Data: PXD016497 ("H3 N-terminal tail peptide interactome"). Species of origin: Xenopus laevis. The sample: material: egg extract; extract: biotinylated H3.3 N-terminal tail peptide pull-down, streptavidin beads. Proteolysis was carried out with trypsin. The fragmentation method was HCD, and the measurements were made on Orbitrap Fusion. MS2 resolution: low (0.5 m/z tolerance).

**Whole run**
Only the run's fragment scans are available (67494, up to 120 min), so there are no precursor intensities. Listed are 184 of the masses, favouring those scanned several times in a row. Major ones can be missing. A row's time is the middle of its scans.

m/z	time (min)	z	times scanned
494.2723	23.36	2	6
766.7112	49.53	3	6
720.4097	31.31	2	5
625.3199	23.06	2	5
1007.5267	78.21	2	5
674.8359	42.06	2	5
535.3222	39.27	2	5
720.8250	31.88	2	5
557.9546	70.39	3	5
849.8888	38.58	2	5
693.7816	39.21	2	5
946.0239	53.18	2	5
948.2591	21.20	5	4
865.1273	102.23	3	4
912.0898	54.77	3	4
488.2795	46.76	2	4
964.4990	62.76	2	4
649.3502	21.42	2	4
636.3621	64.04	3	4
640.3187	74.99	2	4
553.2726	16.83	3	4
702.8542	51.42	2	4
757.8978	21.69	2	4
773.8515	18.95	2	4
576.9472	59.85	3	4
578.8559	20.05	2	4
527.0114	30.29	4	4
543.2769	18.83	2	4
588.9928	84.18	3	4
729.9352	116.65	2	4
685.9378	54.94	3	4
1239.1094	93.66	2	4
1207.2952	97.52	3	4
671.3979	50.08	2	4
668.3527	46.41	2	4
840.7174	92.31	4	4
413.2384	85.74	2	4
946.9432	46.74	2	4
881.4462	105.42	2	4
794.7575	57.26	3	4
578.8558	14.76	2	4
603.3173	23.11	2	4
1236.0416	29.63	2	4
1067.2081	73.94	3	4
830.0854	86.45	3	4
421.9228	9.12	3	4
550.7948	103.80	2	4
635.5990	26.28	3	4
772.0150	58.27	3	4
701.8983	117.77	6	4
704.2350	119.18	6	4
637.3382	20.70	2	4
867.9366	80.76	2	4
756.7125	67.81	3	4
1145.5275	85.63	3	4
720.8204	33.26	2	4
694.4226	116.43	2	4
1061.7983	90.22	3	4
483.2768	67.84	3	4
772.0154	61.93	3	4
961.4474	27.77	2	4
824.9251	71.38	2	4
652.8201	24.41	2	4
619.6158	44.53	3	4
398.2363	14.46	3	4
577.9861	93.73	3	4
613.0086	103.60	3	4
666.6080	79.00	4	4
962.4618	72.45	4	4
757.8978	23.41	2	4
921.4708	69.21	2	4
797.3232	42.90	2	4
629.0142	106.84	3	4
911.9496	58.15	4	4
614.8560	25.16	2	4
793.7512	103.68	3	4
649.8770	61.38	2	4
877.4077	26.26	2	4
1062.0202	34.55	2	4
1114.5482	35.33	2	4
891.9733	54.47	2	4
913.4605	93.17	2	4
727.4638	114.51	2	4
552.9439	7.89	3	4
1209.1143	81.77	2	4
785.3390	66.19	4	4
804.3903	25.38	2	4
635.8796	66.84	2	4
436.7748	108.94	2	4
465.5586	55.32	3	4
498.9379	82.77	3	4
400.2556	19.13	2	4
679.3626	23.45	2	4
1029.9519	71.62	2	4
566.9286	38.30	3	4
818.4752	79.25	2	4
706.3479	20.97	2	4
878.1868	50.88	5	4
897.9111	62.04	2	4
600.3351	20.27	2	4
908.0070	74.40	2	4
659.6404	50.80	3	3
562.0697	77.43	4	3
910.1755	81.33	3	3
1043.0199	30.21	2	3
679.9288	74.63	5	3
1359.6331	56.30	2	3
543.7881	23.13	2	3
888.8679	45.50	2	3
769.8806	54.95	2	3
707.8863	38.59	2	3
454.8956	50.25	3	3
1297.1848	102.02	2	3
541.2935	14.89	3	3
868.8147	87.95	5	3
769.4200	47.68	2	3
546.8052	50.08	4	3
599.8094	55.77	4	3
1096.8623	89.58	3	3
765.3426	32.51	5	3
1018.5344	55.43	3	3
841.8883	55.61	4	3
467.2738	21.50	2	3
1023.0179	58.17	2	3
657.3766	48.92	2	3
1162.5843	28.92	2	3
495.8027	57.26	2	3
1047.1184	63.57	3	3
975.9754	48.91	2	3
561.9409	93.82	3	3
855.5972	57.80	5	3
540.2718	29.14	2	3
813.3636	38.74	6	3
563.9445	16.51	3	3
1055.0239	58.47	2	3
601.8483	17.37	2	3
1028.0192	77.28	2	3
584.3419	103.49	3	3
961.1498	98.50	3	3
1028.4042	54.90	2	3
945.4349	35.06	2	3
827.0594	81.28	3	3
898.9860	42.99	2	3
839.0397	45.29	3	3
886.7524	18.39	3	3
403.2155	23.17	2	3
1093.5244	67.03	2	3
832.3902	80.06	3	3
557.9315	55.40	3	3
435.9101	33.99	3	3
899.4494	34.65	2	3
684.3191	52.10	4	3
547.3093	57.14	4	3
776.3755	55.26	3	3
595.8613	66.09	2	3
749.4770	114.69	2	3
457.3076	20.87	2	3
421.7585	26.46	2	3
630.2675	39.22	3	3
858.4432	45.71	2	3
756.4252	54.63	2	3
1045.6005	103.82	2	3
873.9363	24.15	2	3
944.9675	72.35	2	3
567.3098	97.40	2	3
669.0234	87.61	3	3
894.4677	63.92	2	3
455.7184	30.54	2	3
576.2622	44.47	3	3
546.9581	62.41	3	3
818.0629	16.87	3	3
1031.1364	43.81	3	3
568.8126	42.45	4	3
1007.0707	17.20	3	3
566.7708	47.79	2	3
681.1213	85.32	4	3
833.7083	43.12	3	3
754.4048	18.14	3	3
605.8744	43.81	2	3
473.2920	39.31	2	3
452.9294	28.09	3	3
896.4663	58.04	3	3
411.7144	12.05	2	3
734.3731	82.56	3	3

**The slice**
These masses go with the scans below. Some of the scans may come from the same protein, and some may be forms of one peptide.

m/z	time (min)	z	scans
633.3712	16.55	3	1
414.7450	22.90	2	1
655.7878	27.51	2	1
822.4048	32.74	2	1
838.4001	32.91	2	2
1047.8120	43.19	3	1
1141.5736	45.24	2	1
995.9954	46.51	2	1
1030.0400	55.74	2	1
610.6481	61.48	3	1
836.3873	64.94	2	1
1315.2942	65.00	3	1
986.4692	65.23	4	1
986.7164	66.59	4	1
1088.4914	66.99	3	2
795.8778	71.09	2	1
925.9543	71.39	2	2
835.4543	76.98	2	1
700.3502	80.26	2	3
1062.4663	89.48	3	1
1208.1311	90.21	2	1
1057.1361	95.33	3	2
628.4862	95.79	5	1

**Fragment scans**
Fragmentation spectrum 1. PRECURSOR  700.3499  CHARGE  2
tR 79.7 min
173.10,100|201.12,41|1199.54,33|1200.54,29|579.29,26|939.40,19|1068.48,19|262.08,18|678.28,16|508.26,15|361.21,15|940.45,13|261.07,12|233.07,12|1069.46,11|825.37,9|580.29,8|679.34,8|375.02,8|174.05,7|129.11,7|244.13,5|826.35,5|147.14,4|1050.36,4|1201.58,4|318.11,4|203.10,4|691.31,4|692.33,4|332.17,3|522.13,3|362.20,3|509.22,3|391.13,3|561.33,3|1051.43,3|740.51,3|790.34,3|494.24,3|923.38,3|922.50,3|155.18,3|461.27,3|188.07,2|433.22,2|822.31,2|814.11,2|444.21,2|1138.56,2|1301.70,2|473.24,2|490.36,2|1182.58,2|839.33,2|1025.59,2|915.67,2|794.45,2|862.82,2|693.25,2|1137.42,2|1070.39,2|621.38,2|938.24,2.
Fragment annotation:
- a(2), 173.10
- b(2), 201.12
- y(10), 1199.54
- y(10) isotope, 1200.54
- y(5), 579.29
- y(8), 939.40
- y(9), 1068.48
- y(2), 262.08
- y(6), 678.28
- y(4), 508.26
- y(3), 361.21
- y(8) isotope, 940.45
- y(9) isotope, 1069.46
- y(7), 825.37
- y(5) isotope, 580.29
- y(6) isotope, 679.34
- y(1)-H2O, 129.11
- y(2)-H2O, 244.13
- y(7) isotope, 826.35
- y(1), 147.14
- precursor-H2O++, 691.31
- b(3), 332.17
- y(3) isotope, 362.20
- y(4) isotope, 509.22
- y(5)-H2O, 561.33
- y(8)-NH3, 922.50
- b(4), 461.27
- a(4), 433.22
- b(10), 1138.56
- y(10)-NH3, 1182.58
Proposed peptide: TVMENFVAFVDK [99%]

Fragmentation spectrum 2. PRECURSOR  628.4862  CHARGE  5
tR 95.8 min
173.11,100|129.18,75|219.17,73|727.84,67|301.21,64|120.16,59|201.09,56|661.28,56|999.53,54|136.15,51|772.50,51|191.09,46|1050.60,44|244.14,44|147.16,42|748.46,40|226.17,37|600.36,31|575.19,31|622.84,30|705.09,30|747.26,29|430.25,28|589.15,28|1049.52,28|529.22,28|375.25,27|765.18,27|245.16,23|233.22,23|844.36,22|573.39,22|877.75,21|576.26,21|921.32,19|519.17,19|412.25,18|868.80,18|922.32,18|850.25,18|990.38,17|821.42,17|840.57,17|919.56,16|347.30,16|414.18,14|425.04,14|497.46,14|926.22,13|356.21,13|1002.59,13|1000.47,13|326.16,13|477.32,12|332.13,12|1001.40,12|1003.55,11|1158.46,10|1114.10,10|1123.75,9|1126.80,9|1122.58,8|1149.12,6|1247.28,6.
Fragment annotation:
- a(2), 173.11
- y(1)-H2O, 129.18
- y(3), 301.21
- imm F, 120.16
- b(2), 201.09
- y(10), 1050.60
- y(2), 244.14
- y(1), 147.16
- y(2)-H2O, 226.17
- y(6), 600.36
- b(5), 575.19
- y(13)++, 705.09
- y(4), 430.25
- y(5), 529.22
- y(9), 921.32
- y(4)-H2O, 412.25
- b(7), 821.42
- b(3), 332.13
- y(21)++, 1123.75
Proposed peptide: TVMENFVAFVDKCCAADDKEACFAVEGPK with an M+1 precursor [70%]; alternatively TVMEN[Deamidated]FVAFVDKCCAADDKEACFAVEGPK [25%]
Deamidation and a 13C precursor both add about 1 Da.

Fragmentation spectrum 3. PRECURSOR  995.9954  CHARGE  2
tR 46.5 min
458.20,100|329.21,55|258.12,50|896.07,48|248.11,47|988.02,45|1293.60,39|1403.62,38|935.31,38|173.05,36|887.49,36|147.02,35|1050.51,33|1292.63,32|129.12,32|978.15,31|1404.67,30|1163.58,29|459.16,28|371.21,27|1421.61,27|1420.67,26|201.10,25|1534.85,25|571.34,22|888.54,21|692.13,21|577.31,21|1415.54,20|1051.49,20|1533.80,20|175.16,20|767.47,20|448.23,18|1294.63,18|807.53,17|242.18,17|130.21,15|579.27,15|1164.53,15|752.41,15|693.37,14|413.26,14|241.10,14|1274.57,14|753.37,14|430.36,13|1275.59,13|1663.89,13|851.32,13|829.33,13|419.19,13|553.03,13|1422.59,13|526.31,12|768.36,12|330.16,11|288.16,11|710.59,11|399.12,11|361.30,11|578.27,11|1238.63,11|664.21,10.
Fragment annotation:
- b(4), 458.20
- b(3), 329.21
- y(15)++, 896.07
- y(2), 248.11
- y(12)-NH3, 1403.62
- y(8), 935.31
- a(2), 173.05
- y(1), 147.02
- y(9), 1050.51
- y(11), 1292.63
- y(1)-H2O, 129.12
- y(12)-NH3 isotope, 1404.67
- y(10), 1163.58
- b(4) isotope, 459.16
- y(12) isotope, 1421.61
- y(12), 1420.67
- b(2), 201.10
- b(5), 571.34
- y(5), 577.31
- y(9) isotope, 1051.49
- y(13), 1533.80
- y(13)++, 767.47
- y(4), 448.23
- y(10) isotope, 1164.53
- y(11)-H2O, 1274.57
- y(3), 361.30
Proposed peptide: SLQEIQELDKDDESLTK [99%]

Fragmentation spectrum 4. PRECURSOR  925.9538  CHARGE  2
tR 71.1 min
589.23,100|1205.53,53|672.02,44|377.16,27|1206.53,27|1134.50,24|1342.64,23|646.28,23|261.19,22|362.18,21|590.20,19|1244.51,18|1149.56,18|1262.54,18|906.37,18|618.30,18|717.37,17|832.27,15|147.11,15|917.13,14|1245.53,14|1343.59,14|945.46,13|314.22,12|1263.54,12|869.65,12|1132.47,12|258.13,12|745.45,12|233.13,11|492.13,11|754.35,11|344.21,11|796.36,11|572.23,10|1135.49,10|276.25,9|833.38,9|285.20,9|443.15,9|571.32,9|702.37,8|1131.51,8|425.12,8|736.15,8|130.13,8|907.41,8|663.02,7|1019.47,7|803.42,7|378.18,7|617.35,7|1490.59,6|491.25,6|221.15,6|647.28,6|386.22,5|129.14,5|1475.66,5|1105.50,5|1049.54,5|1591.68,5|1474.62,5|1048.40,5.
Fragment annotation:
- y(5), 589.23
- y(11), 1205.53
- y(12)++, 672.02
- y(3), 377.16
- y(11) isotope, 1206.53
- y(10), 1134.50
- y(12), 1342.64
- b(5), 646.28
- b(2), 261.19
- b(3), 362.18
- y(5) isotope, 590.20
- b(11)-H2O, 1244.51
- b(10), 1149.56
- b(11), 1262.54
- y(8), 906.37
- a(5), 618.30
- b(6), 717.37
- b(7), 832.27
- y(1), 147.11
- precursor-H2O++, 917.13
- b(11)-H2O isotope, 1245.53
- y(12) isotope, 1343.59
- b(8), 945.46
- b(11) isotope, 1263.54
- y(15)++, 869.65
- y(2)-H2O, 258.13
- y(13)++, 745.45
- a(2), 233.13
- y(4), 492.13
- b(3)-H2O, 344.21
- y(14)++, 796.36
- y(5)-NH3, 572.23
- y(10) isotope, 1135.49
- y(2), 276.25
- b(7) isotope, 833.38
- y(5)-H2O, 571.32
- y(6), 702.37
- b(10)-H2O, 1131.51
- y(1)-NH3, 130.13
- y(8) isotope, 907.41
- y(12)-H2O++, 663.02
- y(9), 1019.47
- y(7), 803.42
- y(3) isotope, 378.18
- b(4)-H2O, 491.25
- b(5) isotope, 647.28
- y(1)-H2O, 129.14
- b(13) isotope, 1475.66
- b(13), 1474.62
- b(9), 1048.40
Proposed peptide: LFTFHADICTLPDTEK [99%]

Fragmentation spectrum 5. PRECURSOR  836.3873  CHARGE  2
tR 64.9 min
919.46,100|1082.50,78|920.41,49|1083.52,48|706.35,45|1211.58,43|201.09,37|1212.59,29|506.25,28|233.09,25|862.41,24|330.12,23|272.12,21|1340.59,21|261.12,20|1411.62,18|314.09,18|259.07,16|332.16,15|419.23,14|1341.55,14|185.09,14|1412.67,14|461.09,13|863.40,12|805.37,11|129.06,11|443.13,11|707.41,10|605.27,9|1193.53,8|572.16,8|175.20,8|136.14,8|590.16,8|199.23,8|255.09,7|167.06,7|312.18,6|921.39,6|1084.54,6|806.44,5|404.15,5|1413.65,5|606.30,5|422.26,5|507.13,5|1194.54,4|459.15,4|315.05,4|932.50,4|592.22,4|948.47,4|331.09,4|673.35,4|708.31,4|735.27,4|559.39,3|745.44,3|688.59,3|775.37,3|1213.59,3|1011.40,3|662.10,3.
Fragment annotation:
- y(9), 919.46
- y(10), 1082.50
- y(9) isotope, 920.41
- y(10) isotope, 1083.52
- y(6), 706.35
- y(11), 1211.58
- y(11) isotope, 1212.59
- y(4), 506.25
- a(2), 233.09
- y(8), 862.41
- y(2), 272.12
- y(12), 1340.59
- b(2), 261.12
- y(13), 1411.62
- b(3)-H2O, 314.09
- b(3), 332.16
- y(3), 419.23
- y(12) isotope, 1341.55
- y(13) isotope, 1412.67
- b(4), 461.09
- y(8) isotope, 863.40
- y(7), 805.37
- b(4)-H2O, 443.13
- y(6) isotope, 707.41
- y(5), 605.27
- y(11)-H2O, 1193.53
- b(5)-H2O, 572.16
- y(1), 175.20
- imm Y, 136.14
- b(5), 590.16
- y(2)-NH3, 255.09
- y(7) isotope, 806.44
- y(4) isotope, 507.13
- b(9)-H2O, 948.47
- b(6)-H2O, 735.27
Proposed peptide: EMAEEYGGVTVSFPR [99%]

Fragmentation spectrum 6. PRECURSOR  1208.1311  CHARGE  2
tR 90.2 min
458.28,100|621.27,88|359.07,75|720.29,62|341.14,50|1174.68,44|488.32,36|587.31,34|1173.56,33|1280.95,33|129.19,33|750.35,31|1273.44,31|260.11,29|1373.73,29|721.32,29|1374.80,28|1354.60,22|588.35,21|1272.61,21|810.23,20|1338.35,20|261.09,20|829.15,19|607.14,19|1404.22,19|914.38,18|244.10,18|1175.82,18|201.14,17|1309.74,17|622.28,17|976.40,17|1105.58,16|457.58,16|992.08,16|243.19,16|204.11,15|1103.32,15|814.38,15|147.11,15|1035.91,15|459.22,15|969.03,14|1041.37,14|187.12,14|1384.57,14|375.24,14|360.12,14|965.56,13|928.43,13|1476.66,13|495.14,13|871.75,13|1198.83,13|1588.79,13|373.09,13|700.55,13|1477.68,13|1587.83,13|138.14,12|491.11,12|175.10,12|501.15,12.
Fragment annotation:
- y(4), 458.28
- y(3), 359.07
- y(3)-H2O, 341.14
- y(5), 587.31
- y(10), 1173.56
- y(1)-H2O, 129.19
- y(12), 1373.73
- y(12) isotope, 1374.80
- y(11), 1272.61
- a(9), 914.38
- b(2), 201.14
- y(1), 147.11
- y(4) isotope, 459.22
- b(10), 1041.37
- y(3) isotope, 360.12
- precursor-H2O++, 1198.83
- y(14) isotope, 1588.79
- y(14), 1587.83
Proposed peptide: ISLEGPTEDVTVAQQQMEVLVK with an M+1 precursor [90%]

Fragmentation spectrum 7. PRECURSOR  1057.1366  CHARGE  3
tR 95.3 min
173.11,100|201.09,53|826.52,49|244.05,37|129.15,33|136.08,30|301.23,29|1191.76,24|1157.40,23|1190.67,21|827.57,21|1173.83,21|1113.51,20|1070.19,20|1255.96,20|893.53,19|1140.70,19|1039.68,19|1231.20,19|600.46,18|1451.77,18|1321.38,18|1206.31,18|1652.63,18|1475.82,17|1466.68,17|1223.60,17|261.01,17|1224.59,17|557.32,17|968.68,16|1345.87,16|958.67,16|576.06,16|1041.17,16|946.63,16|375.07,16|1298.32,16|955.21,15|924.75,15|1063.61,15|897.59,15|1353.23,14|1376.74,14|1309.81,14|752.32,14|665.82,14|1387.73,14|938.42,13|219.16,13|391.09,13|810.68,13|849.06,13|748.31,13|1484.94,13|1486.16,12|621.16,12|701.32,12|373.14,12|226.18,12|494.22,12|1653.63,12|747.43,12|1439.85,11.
Fragment annotation:
- a(2), 173.11
- b(2), 201.09
- y(2), 244.05
- y(1)-H2O, 129.15
- y(3), 301.23
- b(9), 1039.68
- y(6), 600.46
- b(24)++, 1321.38
- b(5)-H2O, 557.32
- y(24)++, 1298.32
- b(14)++, 810.68
- y(2)-H2O, 226.18
- y(14)+++, 494.22
- y(7), 747.43
Proposed peptide: TVMENFVAFVDKC[Dioxidation]CAADDKEACFAVEGPK [35%]

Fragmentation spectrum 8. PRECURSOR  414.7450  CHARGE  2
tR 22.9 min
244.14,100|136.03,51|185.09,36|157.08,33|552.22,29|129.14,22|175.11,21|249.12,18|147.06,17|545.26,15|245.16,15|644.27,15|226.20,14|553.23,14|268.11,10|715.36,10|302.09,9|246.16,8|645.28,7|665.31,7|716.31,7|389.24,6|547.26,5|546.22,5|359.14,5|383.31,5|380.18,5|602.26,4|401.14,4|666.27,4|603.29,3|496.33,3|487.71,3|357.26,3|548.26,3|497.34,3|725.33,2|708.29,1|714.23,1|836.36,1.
Fragment annotation:
- y(2), 244.14
- b(2), 185.09
- a(2), 157.08
- y(1)-H2O, 129.14
- y(1), 147.06
- y(5), 545.26
- y(6), 644.27
- y(2)-H2O, 226.20
- y(7), 715.36
- y(6) isotope, 645.28
- b(7)-NH3, 665.31
- y(5) isotope, 546.22
- y(3), 359.14
- b(7)-NH3 isotope, 666.27
Proposed peptide: LAVSVDPK [99%]

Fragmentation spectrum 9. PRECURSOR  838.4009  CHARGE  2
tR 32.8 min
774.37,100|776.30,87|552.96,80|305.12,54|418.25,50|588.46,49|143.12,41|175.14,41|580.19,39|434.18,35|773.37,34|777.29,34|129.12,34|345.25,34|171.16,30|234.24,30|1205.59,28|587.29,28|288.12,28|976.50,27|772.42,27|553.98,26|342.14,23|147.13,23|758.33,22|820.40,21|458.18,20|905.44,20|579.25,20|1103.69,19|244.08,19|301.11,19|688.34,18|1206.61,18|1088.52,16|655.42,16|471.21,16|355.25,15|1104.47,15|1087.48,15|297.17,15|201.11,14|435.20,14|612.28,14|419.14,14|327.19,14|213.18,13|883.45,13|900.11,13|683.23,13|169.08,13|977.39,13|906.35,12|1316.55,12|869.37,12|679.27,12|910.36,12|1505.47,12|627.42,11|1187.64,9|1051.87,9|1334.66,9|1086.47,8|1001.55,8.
Fragment annotation:
- y(7), 776.30
- y(10)++, 552.96
- a(2), 143.12
- y(5), 580.19
- y(3)-H2O, 434.18
- y(7) isotope, 777.29
- y(1)-H2O, 129.12
- b(2), 171.16
- y(2), 234.24
- y(11), 1205.59
- y(9), 976.50
- b(4), 342.14
- y(1), 147.13
- y(7)-H2O, 758.33
- y(8), 905.44
- b(5), 471.21
- y(10)-NH3, 1087.48
- b(9)-NH3, 883.45
- b(7)-NH3, 683.23
- y(9) isotope, 977.39
- y(8) isotope, 906.35
- y(6), 679.27
- y(12), 1334.66
Proposed peptide: AVGNETQAEPVGAW[Dioxidation]SK [90%]

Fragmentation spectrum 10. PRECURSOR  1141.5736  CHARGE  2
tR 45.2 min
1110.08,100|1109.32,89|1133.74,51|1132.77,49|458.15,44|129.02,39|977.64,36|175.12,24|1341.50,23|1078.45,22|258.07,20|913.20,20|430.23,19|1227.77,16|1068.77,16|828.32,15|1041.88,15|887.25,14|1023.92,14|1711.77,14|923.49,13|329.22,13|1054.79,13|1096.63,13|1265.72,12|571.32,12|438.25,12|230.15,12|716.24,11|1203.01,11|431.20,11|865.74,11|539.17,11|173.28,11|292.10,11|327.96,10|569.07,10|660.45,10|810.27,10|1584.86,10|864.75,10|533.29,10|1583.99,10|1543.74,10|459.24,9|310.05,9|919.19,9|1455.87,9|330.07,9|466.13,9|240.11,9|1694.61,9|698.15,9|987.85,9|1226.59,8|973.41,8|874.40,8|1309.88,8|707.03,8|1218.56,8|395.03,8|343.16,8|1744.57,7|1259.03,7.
Against scan 3, the neutral mass is about 291.16 Da heavier. The peaks in common include scan 3's b(3), b(4) and b(5). Moved by the same mass: scan 3's y(1) to 438.25 (y(3) here), y(2) to 539.17 (y(4) here), y(8) to 1226.59 (y(10) here), y(9) to 1341.50 (y(11) here), y(12) to 1711.77 (y(14) here).
Fragment annotation:
- precursor-H2O++, 1132.77
- b(4), 458.15
- y(1)-H2O, 129.02
- y(16)++, 977.64
- y(11), 1341.50
- y(15)++, 913.20
- a(4), 430.23
- b(7), 828.32
- y(14), 1711.77
- b(8)-H2O, 923.49
- b(3), 329.22
- b(5), 571.32
- y(3), 438.25
- y(4), 539.17
- y(2)-H2O, 292.10
- b(7)-H2O, 810.27
- b(13), 1543.74
- b(4) isotope, 459.24
- y(2), 310.05
- y(10), 1226.59
Proposed peptide: SLQEIQELDKDDESLTKYK [99%]

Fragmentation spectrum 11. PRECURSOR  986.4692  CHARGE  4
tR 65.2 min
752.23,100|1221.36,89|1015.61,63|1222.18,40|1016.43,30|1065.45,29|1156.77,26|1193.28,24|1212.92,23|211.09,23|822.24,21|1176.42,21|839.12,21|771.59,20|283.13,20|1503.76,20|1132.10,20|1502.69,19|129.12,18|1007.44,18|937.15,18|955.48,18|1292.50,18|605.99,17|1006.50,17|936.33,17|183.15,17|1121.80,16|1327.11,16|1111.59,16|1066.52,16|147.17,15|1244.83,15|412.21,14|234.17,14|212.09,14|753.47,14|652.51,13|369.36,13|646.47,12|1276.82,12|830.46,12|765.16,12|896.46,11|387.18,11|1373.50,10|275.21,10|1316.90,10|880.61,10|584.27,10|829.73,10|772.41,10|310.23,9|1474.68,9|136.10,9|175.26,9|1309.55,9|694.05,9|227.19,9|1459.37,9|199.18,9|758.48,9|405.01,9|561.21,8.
Fragment annotation:
- y(14)++, 752.23
- b(22)++, 1221.36
- b(18)++, 1015.61
- y(10), 1065.45
- b(21)++, 1156.77
- y(11), 1193.28
- y(8), 822.24
- y(11)-NH3, 1176.42
- b(14)++, 839.12
- b(21)+++, 771.59
- y(14), 1502.69
- y(1)-H2O, 129.12
- y(12), 1292.50
- b(18)-H2O++, 1006.50
- y(9), 936.33
- y(10) isotope, 1066.52
- y(1), 147.17
- y(2), 234.17
- y(7), 765.16
- b(5), 561.21
Proposed peptide: EFGVQIKFPDREETPQGAPNAEPLVQENGDEGTESK [90%]

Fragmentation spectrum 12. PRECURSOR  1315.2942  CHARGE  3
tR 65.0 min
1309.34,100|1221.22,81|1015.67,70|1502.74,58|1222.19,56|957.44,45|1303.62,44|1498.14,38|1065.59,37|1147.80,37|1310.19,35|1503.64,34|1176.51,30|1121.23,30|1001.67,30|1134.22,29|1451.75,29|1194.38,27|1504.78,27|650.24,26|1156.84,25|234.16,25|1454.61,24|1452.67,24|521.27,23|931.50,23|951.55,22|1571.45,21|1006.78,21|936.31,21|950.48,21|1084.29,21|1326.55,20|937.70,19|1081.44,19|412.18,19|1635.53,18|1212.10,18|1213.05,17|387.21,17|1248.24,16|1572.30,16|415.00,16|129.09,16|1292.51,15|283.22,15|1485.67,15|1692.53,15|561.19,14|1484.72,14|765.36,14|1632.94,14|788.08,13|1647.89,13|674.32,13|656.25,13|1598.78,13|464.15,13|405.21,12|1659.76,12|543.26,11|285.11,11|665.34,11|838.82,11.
Fragment annotation:
- precursor-H2O+++, 1309.34
- b(22)++, 1221.22
- b(18)++, 1015.67
- y(14), 1502.74
- y(18)++, 957.44
- y(28)++, 1498.14
- y(10), 1065.59
- b(21)-H2O++, 1147.80
- y(14) isotope, 1503.64
- y(11)-NH3, 1176.51
- b(20)++, 1121.23
- y(22)++, 1134.22
- b(33)+++, 1194.38
- y(6), 650.24
- b(21)++, 1156.84
- y(2), 234.16
- y(5), 521.27
- b(8)-H2O, 931.50
- b(16)++, 951.55
- y(29)++, 1571.45
- y(9), 936.31
- b(24)++, 1326.55
- y(30)++, 1635.53
- b(22)-H2O++, 1212.10
- y(1)-H2O, 129.09
- y(12), 1292.51
- y(14)-NH3, 1485.67
- b(5), 561.19
- y(14)-H2O, 1484.72
- y(7), 765.36
- b(6), 674.32
- y(4), 464.15
- a(4), 405.21
- b(14)-NH3, 1659.76
- b(5)-H2O, 543.26
Proposed peptide: EFGVQIKFPDREETPQGAPNAEPLVQENGDEGTESK with an M+1 precursor [85%]

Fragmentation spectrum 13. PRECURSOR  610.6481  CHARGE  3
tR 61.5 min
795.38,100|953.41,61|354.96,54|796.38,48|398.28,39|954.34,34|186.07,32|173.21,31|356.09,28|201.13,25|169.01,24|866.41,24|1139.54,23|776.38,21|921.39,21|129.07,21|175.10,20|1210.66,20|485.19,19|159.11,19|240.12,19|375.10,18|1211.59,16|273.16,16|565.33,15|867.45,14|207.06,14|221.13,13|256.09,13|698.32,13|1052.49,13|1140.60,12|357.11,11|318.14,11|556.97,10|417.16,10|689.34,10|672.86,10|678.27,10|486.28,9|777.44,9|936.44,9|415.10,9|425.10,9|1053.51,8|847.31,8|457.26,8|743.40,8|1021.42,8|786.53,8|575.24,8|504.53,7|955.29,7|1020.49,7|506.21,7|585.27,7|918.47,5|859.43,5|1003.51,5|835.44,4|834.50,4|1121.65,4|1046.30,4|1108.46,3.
Fragment annotation:
- y(6), 795.38
- y(8), 953.41
- y(6) isotope, 796.38
- y(6)++, 398.28
- y(8) isotope, 954.34
- b(2), 186.07
- b(2)-NH3, 169.01
- y(7), 866.41
- y(10), 1139.54
- y(1), 175.10
- y(11), 1210.66
- imm W, 159.11
- y(11) isotope, 1211.59
- b(3), 273.16
- y(7) isotope, 867.45
- b(3)-NH3, 256.09
- y(5), 698.32
- y(9), 1052.49
- y(10) isotope, 1140.60
- y(8)-NH3 or a(10), 936.44
- y(3), 425.10
- y(9) isotope, 1053.51
- b(9)-H2O, 859.43
- y(10)-H2O, 1121.65
Proposed peptide: ANSFTVASVSAPSWLHR [99%]

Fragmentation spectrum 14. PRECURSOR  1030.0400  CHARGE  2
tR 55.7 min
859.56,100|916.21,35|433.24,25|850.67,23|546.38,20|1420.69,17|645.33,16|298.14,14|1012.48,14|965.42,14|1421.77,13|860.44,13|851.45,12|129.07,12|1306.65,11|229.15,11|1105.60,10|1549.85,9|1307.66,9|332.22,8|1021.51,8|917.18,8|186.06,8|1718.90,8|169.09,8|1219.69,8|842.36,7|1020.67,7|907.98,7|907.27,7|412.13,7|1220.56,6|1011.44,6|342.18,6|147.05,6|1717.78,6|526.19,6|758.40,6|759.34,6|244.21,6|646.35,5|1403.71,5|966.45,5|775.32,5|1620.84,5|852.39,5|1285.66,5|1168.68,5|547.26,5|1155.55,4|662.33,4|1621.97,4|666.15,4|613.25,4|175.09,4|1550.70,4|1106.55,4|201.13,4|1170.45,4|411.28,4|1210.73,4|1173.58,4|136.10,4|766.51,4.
Fragment annotation:
- y(16)++, 859.56
- y(17)++, 916.21
- y(4), 433.24
- y(16)-H2O++, 850.67
- y(5), 546.38
- y(13), 1420.69
- y(6), 645.33
- y(13) isotope, 1421.77
- y(1)-H2O, 129.07
- y(12), 1306.65
- b(2), 229.15
- y(10), 1105.60
- y(14), 1549.85
- y(12) isotope, 1307.66
- y(3), 332.22
- y(11), 1219.69
- y(11) isotope, 1220.56
- b(3), 342.18
- y(1), 147.05
- y(16), 1717.78
- y(7), 758.40
- y(6) isotope, 646.35
- y(13)-NH3, 1403.71
- y(14)++, 775.32
- y(15), 1620.84
- y(5) isotope, 547.26
- y(15) isotope, 1621.97
- y(14) isotope, 1550.70
- y(10) isotope, 1106.55
- a(2), 201.13
- b(11), 1170.45
- a(4), 411.28
- y(14)-H2O++, 766.51
Proposed peptide: IDLPAENSNSEMIVITGKK [99%]

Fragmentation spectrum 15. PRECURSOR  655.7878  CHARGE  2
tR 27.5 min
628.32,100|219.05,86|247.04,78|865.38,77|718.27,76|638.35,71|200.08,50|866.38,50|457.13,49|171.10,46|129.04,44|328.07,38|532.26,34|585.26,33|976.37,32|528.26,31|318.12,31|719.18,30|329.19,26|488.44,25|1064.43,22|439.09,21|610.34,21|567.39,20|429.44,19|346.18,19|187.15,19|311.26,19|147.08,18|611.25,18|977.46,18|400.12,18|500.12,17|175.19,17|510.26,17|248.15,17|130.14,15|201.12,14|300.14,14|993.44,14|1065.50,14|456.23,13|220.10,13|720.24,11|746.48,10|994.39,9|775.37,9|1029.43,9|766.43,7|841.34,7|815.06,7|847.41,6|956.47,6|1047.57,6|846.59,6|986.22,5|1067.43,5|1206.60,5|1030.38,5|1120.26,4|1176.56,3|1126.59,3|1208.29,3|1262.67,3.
Fragment annotation:
- a(2), 219.05
- b(2), 247.04
- y(8), 865.38
- y(7), 718.27
- y(2)-H2O, 200.08
- y(8) isotope, 866.38
- y(1)-H2O, 129.04
- y(3)-H2O, 328.07
- y(5), 532.26
- y(9)-NH3, 976.37
- b(3), 318.12
- y(7) isotope, 719.18
- y(9)-H2O++, 488.44
- y(10), 1064.43
- y(3), 346.18
- y(1), 147.08
- y(9)-NH3 isotope, 977.46
- b(3)-H2O, 300.14
- y(9), 993.44
- y(10) isotope, 1065.50
- y(9) isotope, 994.39
- y(8)-H2O, 847.41
- y(10)-NH3, 1047.57
Proposed peptide: DMAQFGEGEQAK [99%]

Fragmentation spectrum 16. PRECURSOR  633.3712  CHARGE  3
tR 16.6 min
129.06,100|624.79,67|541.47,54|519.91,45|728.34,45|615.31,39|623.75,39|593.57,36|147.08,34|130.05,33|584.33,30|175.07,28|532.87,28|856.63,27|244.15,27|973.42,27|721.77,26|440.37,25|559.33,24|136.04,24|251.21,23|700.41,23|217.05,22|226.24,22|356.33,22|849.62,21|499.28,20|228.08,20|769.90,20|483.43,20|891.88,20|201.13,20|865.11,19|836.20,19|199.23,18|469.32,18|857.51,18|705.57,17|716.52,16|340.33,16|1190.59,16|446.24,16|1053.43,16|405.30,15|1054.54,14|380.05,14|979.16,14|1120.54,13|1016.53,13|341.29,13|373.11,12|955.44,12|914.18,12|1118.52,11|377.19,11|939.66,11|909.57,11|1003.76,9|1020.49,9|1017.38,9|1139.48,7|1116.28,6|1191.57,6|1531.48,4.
Fragment annotation: no ion series assigned
Proposed peptide: no reliable match

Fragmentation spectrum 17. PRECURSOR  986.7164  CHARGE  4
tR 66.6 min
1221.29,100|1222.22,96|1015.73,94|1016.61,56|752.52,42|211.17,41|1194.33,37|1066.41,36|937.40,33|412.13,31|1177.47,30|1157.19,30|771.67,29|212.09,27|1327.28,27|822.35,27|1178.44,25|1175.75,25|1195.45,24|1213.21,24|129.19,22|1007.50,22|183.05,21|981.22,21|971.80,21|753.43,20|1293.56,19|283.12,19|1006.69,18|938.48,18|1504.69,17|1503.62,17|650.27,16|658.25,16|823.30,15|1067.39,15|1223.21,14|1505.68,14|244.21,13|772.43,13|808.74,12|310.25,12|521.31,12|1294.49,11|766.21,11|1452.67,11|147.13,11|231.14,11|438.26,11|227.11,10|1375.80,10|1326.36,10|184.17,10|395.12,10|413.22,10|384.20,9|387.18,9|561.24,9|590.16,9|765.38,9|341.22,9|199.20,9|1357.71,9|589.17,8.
Compared with scan 11, the neutral mass is about 0.99 Da heavier. Shared peaks include that scan's b(5), b(18)++, b(21)+++, b(22)++, y(1), y(7), y(8) and y(14)++.
Fragment annotation:
- b(22)++, 1221.29
- b(18)++, 1015.73
- y(14)++, 752.52
- y(11), 1194.33
- y(10), 1066.41
- y(9), 937.40
- y(8)++, 412.13
- y(11)-NH3, 1177.47
- b(21)+++, 771.67
- y(8), 822.35
- y(11)-NH3 isotope, 1178.44
- y(11) isotope, 1195.45
- y(1)-H2O, 129.19
- y(12), 1293.56
- b(18)-H2O++, 1006.69
- y(9) isotope, 938.48
- b(27)++, 1504.69
- y(14), 1503.62
- y(6), 650.27
- y(8) isotope, 823.30
- y(10) isotope, 1067.39
- y(5), 521.31
- y(12) isotope, 1294.49
- y(1), 147.13
- b(25)++, 1375.80
- b(24)++, 1326.36
- b(5), 561.24
- y(7), 765.38
Proposed peptide: EFGVQIKFPDREETPQGAPNAEPLVQEN[Deamidated]GDEGTESK [85%]

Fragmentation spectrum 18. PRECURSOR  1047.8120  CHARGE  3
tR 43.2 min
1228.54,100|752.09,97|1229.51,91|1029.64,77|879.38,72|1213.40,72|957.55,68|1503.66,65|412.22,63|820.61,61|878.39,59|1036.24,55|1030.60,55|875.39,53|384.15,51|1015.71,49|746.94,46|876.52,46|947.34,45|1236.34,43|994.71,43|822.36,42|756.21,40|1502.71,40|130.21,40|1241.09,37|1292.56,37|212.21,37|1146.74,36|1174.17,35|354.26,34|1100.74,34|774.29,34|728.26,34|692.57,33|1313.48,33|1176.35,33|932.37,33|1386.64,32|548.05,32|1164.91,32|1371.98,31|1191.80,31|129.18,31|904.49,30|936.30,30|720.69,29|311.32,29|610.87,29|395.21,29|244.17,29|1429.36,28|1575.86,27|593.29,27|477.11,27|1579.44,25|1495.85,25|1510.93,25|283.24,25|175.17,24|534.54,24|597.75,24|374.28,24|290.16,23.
Compared with scan 11, this peptide measures about 801.43 Da lighter. The peaks in common include that scan's y(8), y(9), y(12), y(14) and y(14)++. Shifted by that mass, divided by the ion's charge: that scan's b(21)++ to 756.21 (b(14)++ here), b(22)++ to 820.61 (b(15)++ here).
Fragment annotation:
- b(11), 1228.54
- y(14)++, 752.09
- b(11) isotope, 1229.51
- y(18)++, 957.55
- b(15)++, 820.61
- b(7), 875.39
- y(8), 822.36
- b(14)++, 756.21
- y(14), 1502.71
- y(12), 1292.56
- b(6), 774.29
- y(25)++, 1313.48
- y(1)-H2O, 129.18
- y(9), 936.30
- b(13)++, 720.69
- b(14), 1510.93
Proposed peptide: FPDREETPQGAPNAEPLVQENGDEGTESK [90%]

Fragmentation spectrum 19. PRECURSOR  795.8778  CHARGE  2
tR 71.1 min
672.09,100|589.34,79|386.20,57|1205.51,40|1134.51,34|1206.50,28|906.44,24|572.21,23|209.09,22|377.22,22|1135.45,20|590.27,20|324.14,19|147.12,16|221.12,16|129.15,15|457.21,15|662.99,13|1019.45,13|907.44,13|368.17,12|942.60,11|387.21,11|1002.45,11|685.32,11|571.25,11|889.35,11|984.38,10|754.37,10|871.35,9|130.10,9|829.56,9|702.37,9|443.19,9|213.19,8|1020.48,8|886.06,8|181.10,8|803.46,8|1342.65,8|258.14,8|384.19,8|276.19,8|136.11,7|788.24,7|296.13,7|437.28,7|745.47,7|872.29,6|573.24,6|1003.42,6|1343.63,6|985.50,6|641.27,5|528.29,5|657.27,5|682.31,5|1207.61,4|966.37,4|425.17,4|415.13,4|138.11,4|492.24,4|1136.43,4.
Against scan 4, this peptide measures about 260.15 Da lighter. Shared peaks include that scan's y(7), y(8), y(9), y(10), y(11), y(12), y(12)++ and y(13)++. Moved by the same mass: that scan's b(5) to 386.20 (b(3) here), b(6) to 457.21 (b(4) here), b(7) to 572.21 (b(5) here), b(8) to 685.32 (b(6) here), b(9) to 788.24 (b(7) here).
Fragment annotation:
- y(12)++, 672.09
- y(5), 589.34
- b(3), 386.20
- y(11), 1205.51
- y(10), 1134.51
- y(11) isotope, 1206.50
- y(8), 906.44
- b(5), 572.21
- y(3), 377.22
- y(10) isotope, 1135.45
- y(5) isotope, 590.27
- y(1), 147.12
- a(2), 221.12
- y(1)-H2O, 129.15
- b(4), 457.21
- y(12)-H2O++, 662.99
- y(9), 1019.45
- y(8) isotope, 907.44
- b(3)-H2O, 368.17
- b(3) isotope, 387.21
- b(9), 1002.45
- b(6), 685.32
- y(5)-H2O, 571.25
- b(8), 889.35
- b(9)-H2O, 984.38
- b(8)-H2O, 871.35
- y(6), 702.37
- y(9) isotope, 1020.48
- y(7), 803.46
- y(12), 1342.65
- y(2)-H2O, 258.14
- y(2), 276.19
- b(7), 788.24
- y(13)++, 745.47
- b(8)-H2O isotope, 872.29
- b(5) isotope, 573.24
- b(9) isotope, 1003.42
- y(12) isotope, 1343.63
- b(9)-H2O isotope, 985.50
- a(6), 657.27
- y(4), 492.24
Proposed peptide: TFHADICTLPDTEK [99%]

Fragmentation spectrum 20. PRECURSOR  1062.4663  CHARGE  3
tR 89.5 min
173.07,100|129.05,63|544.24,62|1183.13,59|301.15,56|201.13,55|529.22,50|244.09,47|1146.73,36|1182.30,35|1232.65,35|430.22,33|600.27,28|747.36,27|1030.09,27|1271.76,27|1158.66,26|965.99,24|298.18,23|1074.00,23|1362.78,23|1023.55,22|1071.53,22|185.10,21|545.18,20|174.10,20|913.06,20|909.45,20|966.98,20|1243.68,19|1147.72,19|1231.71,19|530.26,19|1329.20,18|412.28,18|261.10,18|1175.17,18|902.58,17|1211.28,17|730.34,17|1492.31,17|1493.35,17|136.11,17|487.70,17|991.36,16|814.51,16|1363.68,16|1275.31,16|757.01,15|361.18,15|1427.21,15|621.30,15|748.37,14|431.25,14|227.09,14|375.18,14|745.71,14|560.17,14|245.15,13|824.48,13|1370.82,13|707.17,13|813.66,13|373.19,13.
Fragment annotation:
- a(2), 173.07
- y(1)-H2O, 129.05
- y(22)++, 1183.13
- y(3), 301.15
- b(2), 201.13
- y(5), 529.22
- y(2), 244.09
- y(23)++, 1232.65
- y(4), 430.22
- y(6), 600.27
- y(7), 747.36
- y(20)++, 1074.00
- y(5) isotope, 530.26
- b(24)++, 1329.20
- y(4)-H2O, 412.28
- y(7)-NH3, 730.34
- y(7) isotope, 748.37
- y(2)-NH3, 227.09
- b(22)+++, 813.66
Proposed peptide: TVMENFVAFVDKCCAADDKEAC[Trioxidation]FAVEGPK [30%]; alternatively TVMENFVAFVDKCC[Trioxidation]AADDKEACFAVEGPK [25%]; alternatively TVMENFVAFVDKC[Trioxidation]CAADDKEACFAVEGPK [25%]
These differ only in where the modification sits.

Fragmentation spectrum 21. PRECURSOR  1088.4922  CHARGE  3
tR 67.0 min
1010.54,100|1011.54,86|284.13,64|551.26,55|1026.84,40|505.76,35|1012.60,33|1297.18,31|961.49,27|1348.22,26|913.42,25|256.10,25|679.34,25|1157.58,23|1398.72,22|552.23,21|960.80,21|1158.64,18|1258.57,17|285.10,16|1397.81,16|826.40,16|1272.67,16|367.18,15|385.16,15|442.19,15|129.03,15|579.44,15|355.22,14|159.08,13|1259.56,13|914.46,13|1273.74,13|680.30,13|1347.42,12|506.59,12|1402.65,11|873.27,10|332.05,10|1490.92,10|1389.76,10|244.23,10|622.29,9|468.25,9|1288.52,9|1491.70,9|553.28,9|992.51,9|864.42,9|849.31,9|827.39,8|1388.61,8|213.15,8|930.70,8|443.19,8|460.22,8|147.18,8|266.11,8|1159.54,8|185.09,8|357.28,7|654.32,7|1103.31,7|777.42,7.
Fragment annotation:
- y(10), 1010.54
- y(2) or b(3), 284.13
- y(5), 551.26
- y(29)+++, 1026.84
- y(10)++, 505.76
- b(26)-H2O++, 1348.22
- y(9), 913.42
- a(3), 256.10
- y(7), 679.34
- y(11), 1157.58
- y(5) isotope, 552.23
- y(11) isotope, 1158.64
- b(12), 1258.57
- y(27)++, 1397.81
- y(8), 826.40
- y(12), 1272.67
- a(4), 442.19
- y(1)-H2O, 129.03
- y(11)++, 579.44
- y(3), 355.22
- imm W, 159.08
- b(12) isotope, 1259.56
- y(9) isotope, 914.46
- y(12) isotope, 1273.74
- y(7) isotope, 680.30
- y(26)++, 1347.42
- y(28)++ or b(29)++, 1490.92
- y(6), 622.29
- y(10)-H2O, 992.51
- y(8) isotope, 827.39
- y(27)-H2O++, 1388.61
- y(1), 147.18
- b(6)-H2O, 654.32
- y(21)++, 1103.31
Proposed peptide: DAPWTTGSNEKAPDMSSSEDFPSFGAPVAHK [99%]

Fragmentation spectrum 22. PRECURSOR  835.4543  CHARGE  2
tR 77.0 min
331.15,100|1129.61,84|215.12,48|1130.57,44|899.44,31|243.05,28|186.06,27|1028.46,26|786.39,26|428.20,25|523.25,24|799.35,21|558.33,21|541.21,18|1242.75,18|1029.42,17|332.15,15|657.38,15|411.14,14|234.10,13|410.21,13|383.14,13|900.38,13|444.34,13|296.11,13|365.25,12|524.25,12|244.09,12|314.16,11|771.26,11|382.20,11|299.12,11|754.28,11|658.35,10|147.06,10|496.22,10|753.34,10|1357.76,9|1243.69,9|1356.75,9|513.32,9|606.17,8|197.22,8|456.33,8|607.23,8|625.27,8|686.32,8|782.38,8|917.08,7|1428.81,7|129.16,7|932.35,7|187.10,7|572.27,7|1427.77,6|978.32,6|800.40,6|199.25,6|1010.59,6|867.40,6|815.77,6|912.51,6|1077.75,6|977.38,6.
Fragment annotation:
- y(3), 331.15
- y(10), 1129.61
- a(2), 215.12
- y(10) isotope, 1130.57
- y(8), 899.44
- b(2), 243.05
- y(9), 1028.46
- y(7), 786.39
- b(4), 428.20
- b(5)-H2O, 523.25
- y(5), 558.33
- b(5), 541.21
- y(11), 1242.75
- y(9) isotope, 1029.42
- y(6), 657.38
- b(4)-NH3, 411.14
- y(2), 234.10
- b(4)-H2O, 410.21
- y(8) isotope, 900.38
- y(4), 444.34
- b(3)-H2O, 296.11
- b(3), 314.16
- b(7), 771.26
- b(7)-NH3, 754.28
- y(1), 147.06
- b(7)-H2O, 753.34
- y(11) isotope, 1243.69
- y(12), 1356.75
- a(5), 513.32
- b(6)-NH3, 625.27
- y(13) isotope, 1428.81
- y(1)-H2O, 129.16
- y(13), 1427.77
- y(9)-H2O, 1010.59
- b(8)-NH3, 867.40
Proposed peptide: ELANITELEVNIPSK [99%]

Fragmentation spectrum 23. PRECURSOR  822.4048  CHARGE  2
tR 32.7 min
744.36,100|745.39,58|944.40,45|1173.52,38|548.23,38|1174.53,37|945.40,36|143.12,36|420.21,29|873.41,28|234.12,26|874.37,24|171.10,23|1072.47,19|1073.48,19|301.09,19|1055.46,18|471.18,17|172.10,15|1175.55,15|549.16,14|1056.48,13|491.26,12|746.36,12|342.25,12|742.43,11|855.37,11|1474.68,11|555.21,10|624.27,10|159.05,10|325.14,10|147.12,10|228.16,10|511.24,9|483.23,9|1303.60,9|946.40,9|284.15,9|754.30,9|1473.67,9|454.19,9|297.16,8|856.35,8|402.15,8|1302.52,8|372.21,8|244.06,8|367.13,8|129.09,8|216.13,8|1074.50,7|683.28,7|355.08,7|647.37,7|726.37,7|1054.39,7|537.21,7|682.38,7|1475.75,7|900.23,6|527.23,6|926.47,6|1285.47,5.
Relative to scan 9, this peptide measures about 31.99 Da lighter. The peaks in common include scan 9's b(2), b(4), b(5), y(1) and y(2). Shifted by that mass: that scan's y(5) to 548.23, y(6) to 647.37, y(7) to 744.36, y(8) to 873.41, y(9) to 944.40.
Fragment annotation:
- y(7), 744.36
- y(7) isotope, 745.39
- y(9), 944.40
- y(11), 1173.52
- y(5), 548.23
- a(2), 143.12
- y(3), 420.21
- y(8), 873.41
- y(2), 234.12
- b(2), 171.10
- y(10), 1072.47
- y(10)-NH3, 1055.46
- b(5), 471.18
- y(5) isotope, 549.16
- y(10)-NH3 isotope, 1056.48
- y(4), 491.26
- b(4), 342.25
- y(8)-H2O, 855.37
- b(6)-NH3, 555.21
- imm W, 159.05
- b(4)-NH3, 325.14
- y(1), 147.12
- b(3), 228.16
- b(8)-NH3, 754.30
- y(14), 1473.67
- b(5)-NH3, 454.19
- y(3)-H2O, 402.15
- y(12), 1302.52
- y(1)-H2O, 129.09
- y(2)-H2O, 216.13
- b(7)-NH3, 683.28
- y(6), 647.37
- y(7)-H2O, 726.37
- y(10)-H2O, 1054.39
- y(10)++, 537.21
- b(7)-H2O, 682.38
- b(9), 900.23
- y(9)-H2O, 926.47
- y(12)-NH3, 1285.47
Proposed peptide: AVGNETQAEPVGAWSK [99%]

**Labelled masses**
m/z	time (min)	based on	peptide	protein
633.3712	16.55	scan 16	unknown	-
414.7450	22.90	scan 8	LAVSVDPK	a variant or close relative of hdlbp.L
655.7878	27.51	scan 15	DMAQFGEGEQAK	hdlbp.L
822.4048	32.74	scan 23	AVGNETQAEPVGAWSK	hdlbp.L
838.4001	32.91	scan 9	AVGNETQAEPVGAW[Dioxidation]SK	hdlbp.L
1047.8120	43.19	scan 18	FPDREETPQGAPNAEPLVQENGDEGTESK	a variant or close relative of hdlbp.L
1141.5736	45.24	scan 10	SLQEIQELDKDDESLTKYK	arhgdig.S
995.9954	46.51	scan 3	SLQEIQELDKDDESLTK	arhgdig.S
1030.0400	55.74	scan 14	IDLPAENSNSEMIVITGKK	a variant or close relative of hdlbp.L
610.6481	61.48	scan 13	ANSFTVASVSAPSWLHR	a variant or close relative of hdlbp.L
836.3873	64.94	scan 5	EMAEEYGGVTVSFPR	a variant or close relative of hdlbp.L
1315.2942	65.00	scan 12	EFGVQIKFPDREETPQGAPNAEPLVQENGDEGTESK with an M+1 precursor	a variant or close relative of hdlbp.L
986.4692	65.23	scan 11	EFGVQIKFPDREETPQGAPNAEPLVQENGDEGTESK	a variant or close relative of hdlbp.L
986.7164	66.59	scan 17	EFGVQIKFPDREETPQGAPNAEPLVQEN[Deamidated]GDEGTESK	a variant or close relative of hdlbp.L
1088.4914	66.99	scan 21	DAPWTTGSNEKAPDMSSSEDFPSFGAPVAHK	a variant or close relative of hdlbp.L
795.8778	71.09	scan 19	TFHADICTLPDTEK	ALB of Bos taurus, a contaminant
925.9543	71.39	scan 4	LFTFHADICTLPDTEK	ALB of Bos taurus, a contaminant
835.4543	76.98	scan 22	ELANITELEVNIPSK	a variant or close relative of hdlbp.L
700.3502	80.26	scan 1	TVMENFVAFVDK	ALB of Bos taurus, a contaminant
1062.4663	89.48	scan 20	TVMENFVAFVDKCCAADDKEAC[Trioxidation]FAVEGPK (only a guess)	ALB of Bos taurus, a contaminant, if the peptide is right
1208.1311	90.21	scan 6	ISLEGPTEDVTVAQQQMEVLVK with an M+1 precursor	a variant or close relative of hdlbp.L
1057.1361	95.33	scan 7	TVMENFVAFVDKC[Dioxidation]CAADDKEACFAVEGPK (only a guess)	ALB of Bos taurus, a contaminant, if the peptide is right
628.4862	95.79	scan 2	TVMENFVAFVDKCCAADDKEACFAVEGPK with an M+1 precursor (uncertain)	ALB of Bos taurus, a contaminant

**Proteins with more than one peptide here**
- Scans 1, 2, 4 and 19: 4 peptides of Albumin (ALB, P02769, Bos taurus), a common contaminant. These scans cover residues 529-544 and 569-597 of its 607 residues. Scans 7 and 20 may belong here too.
- Scans 3 and 10: 2 peptides of MGC81977 protein (arhgdig.S, Q68F32). These scans cover residues 29-47 of its 199 residues.
- Scans 5, 6, 8, 9, 11, 12, 13, 14, 15, 17, 18, 21, 22 and 23: 11 peptides of Vigilin (hdlbp.L, A0A1L8GAR0) or of its close relatives.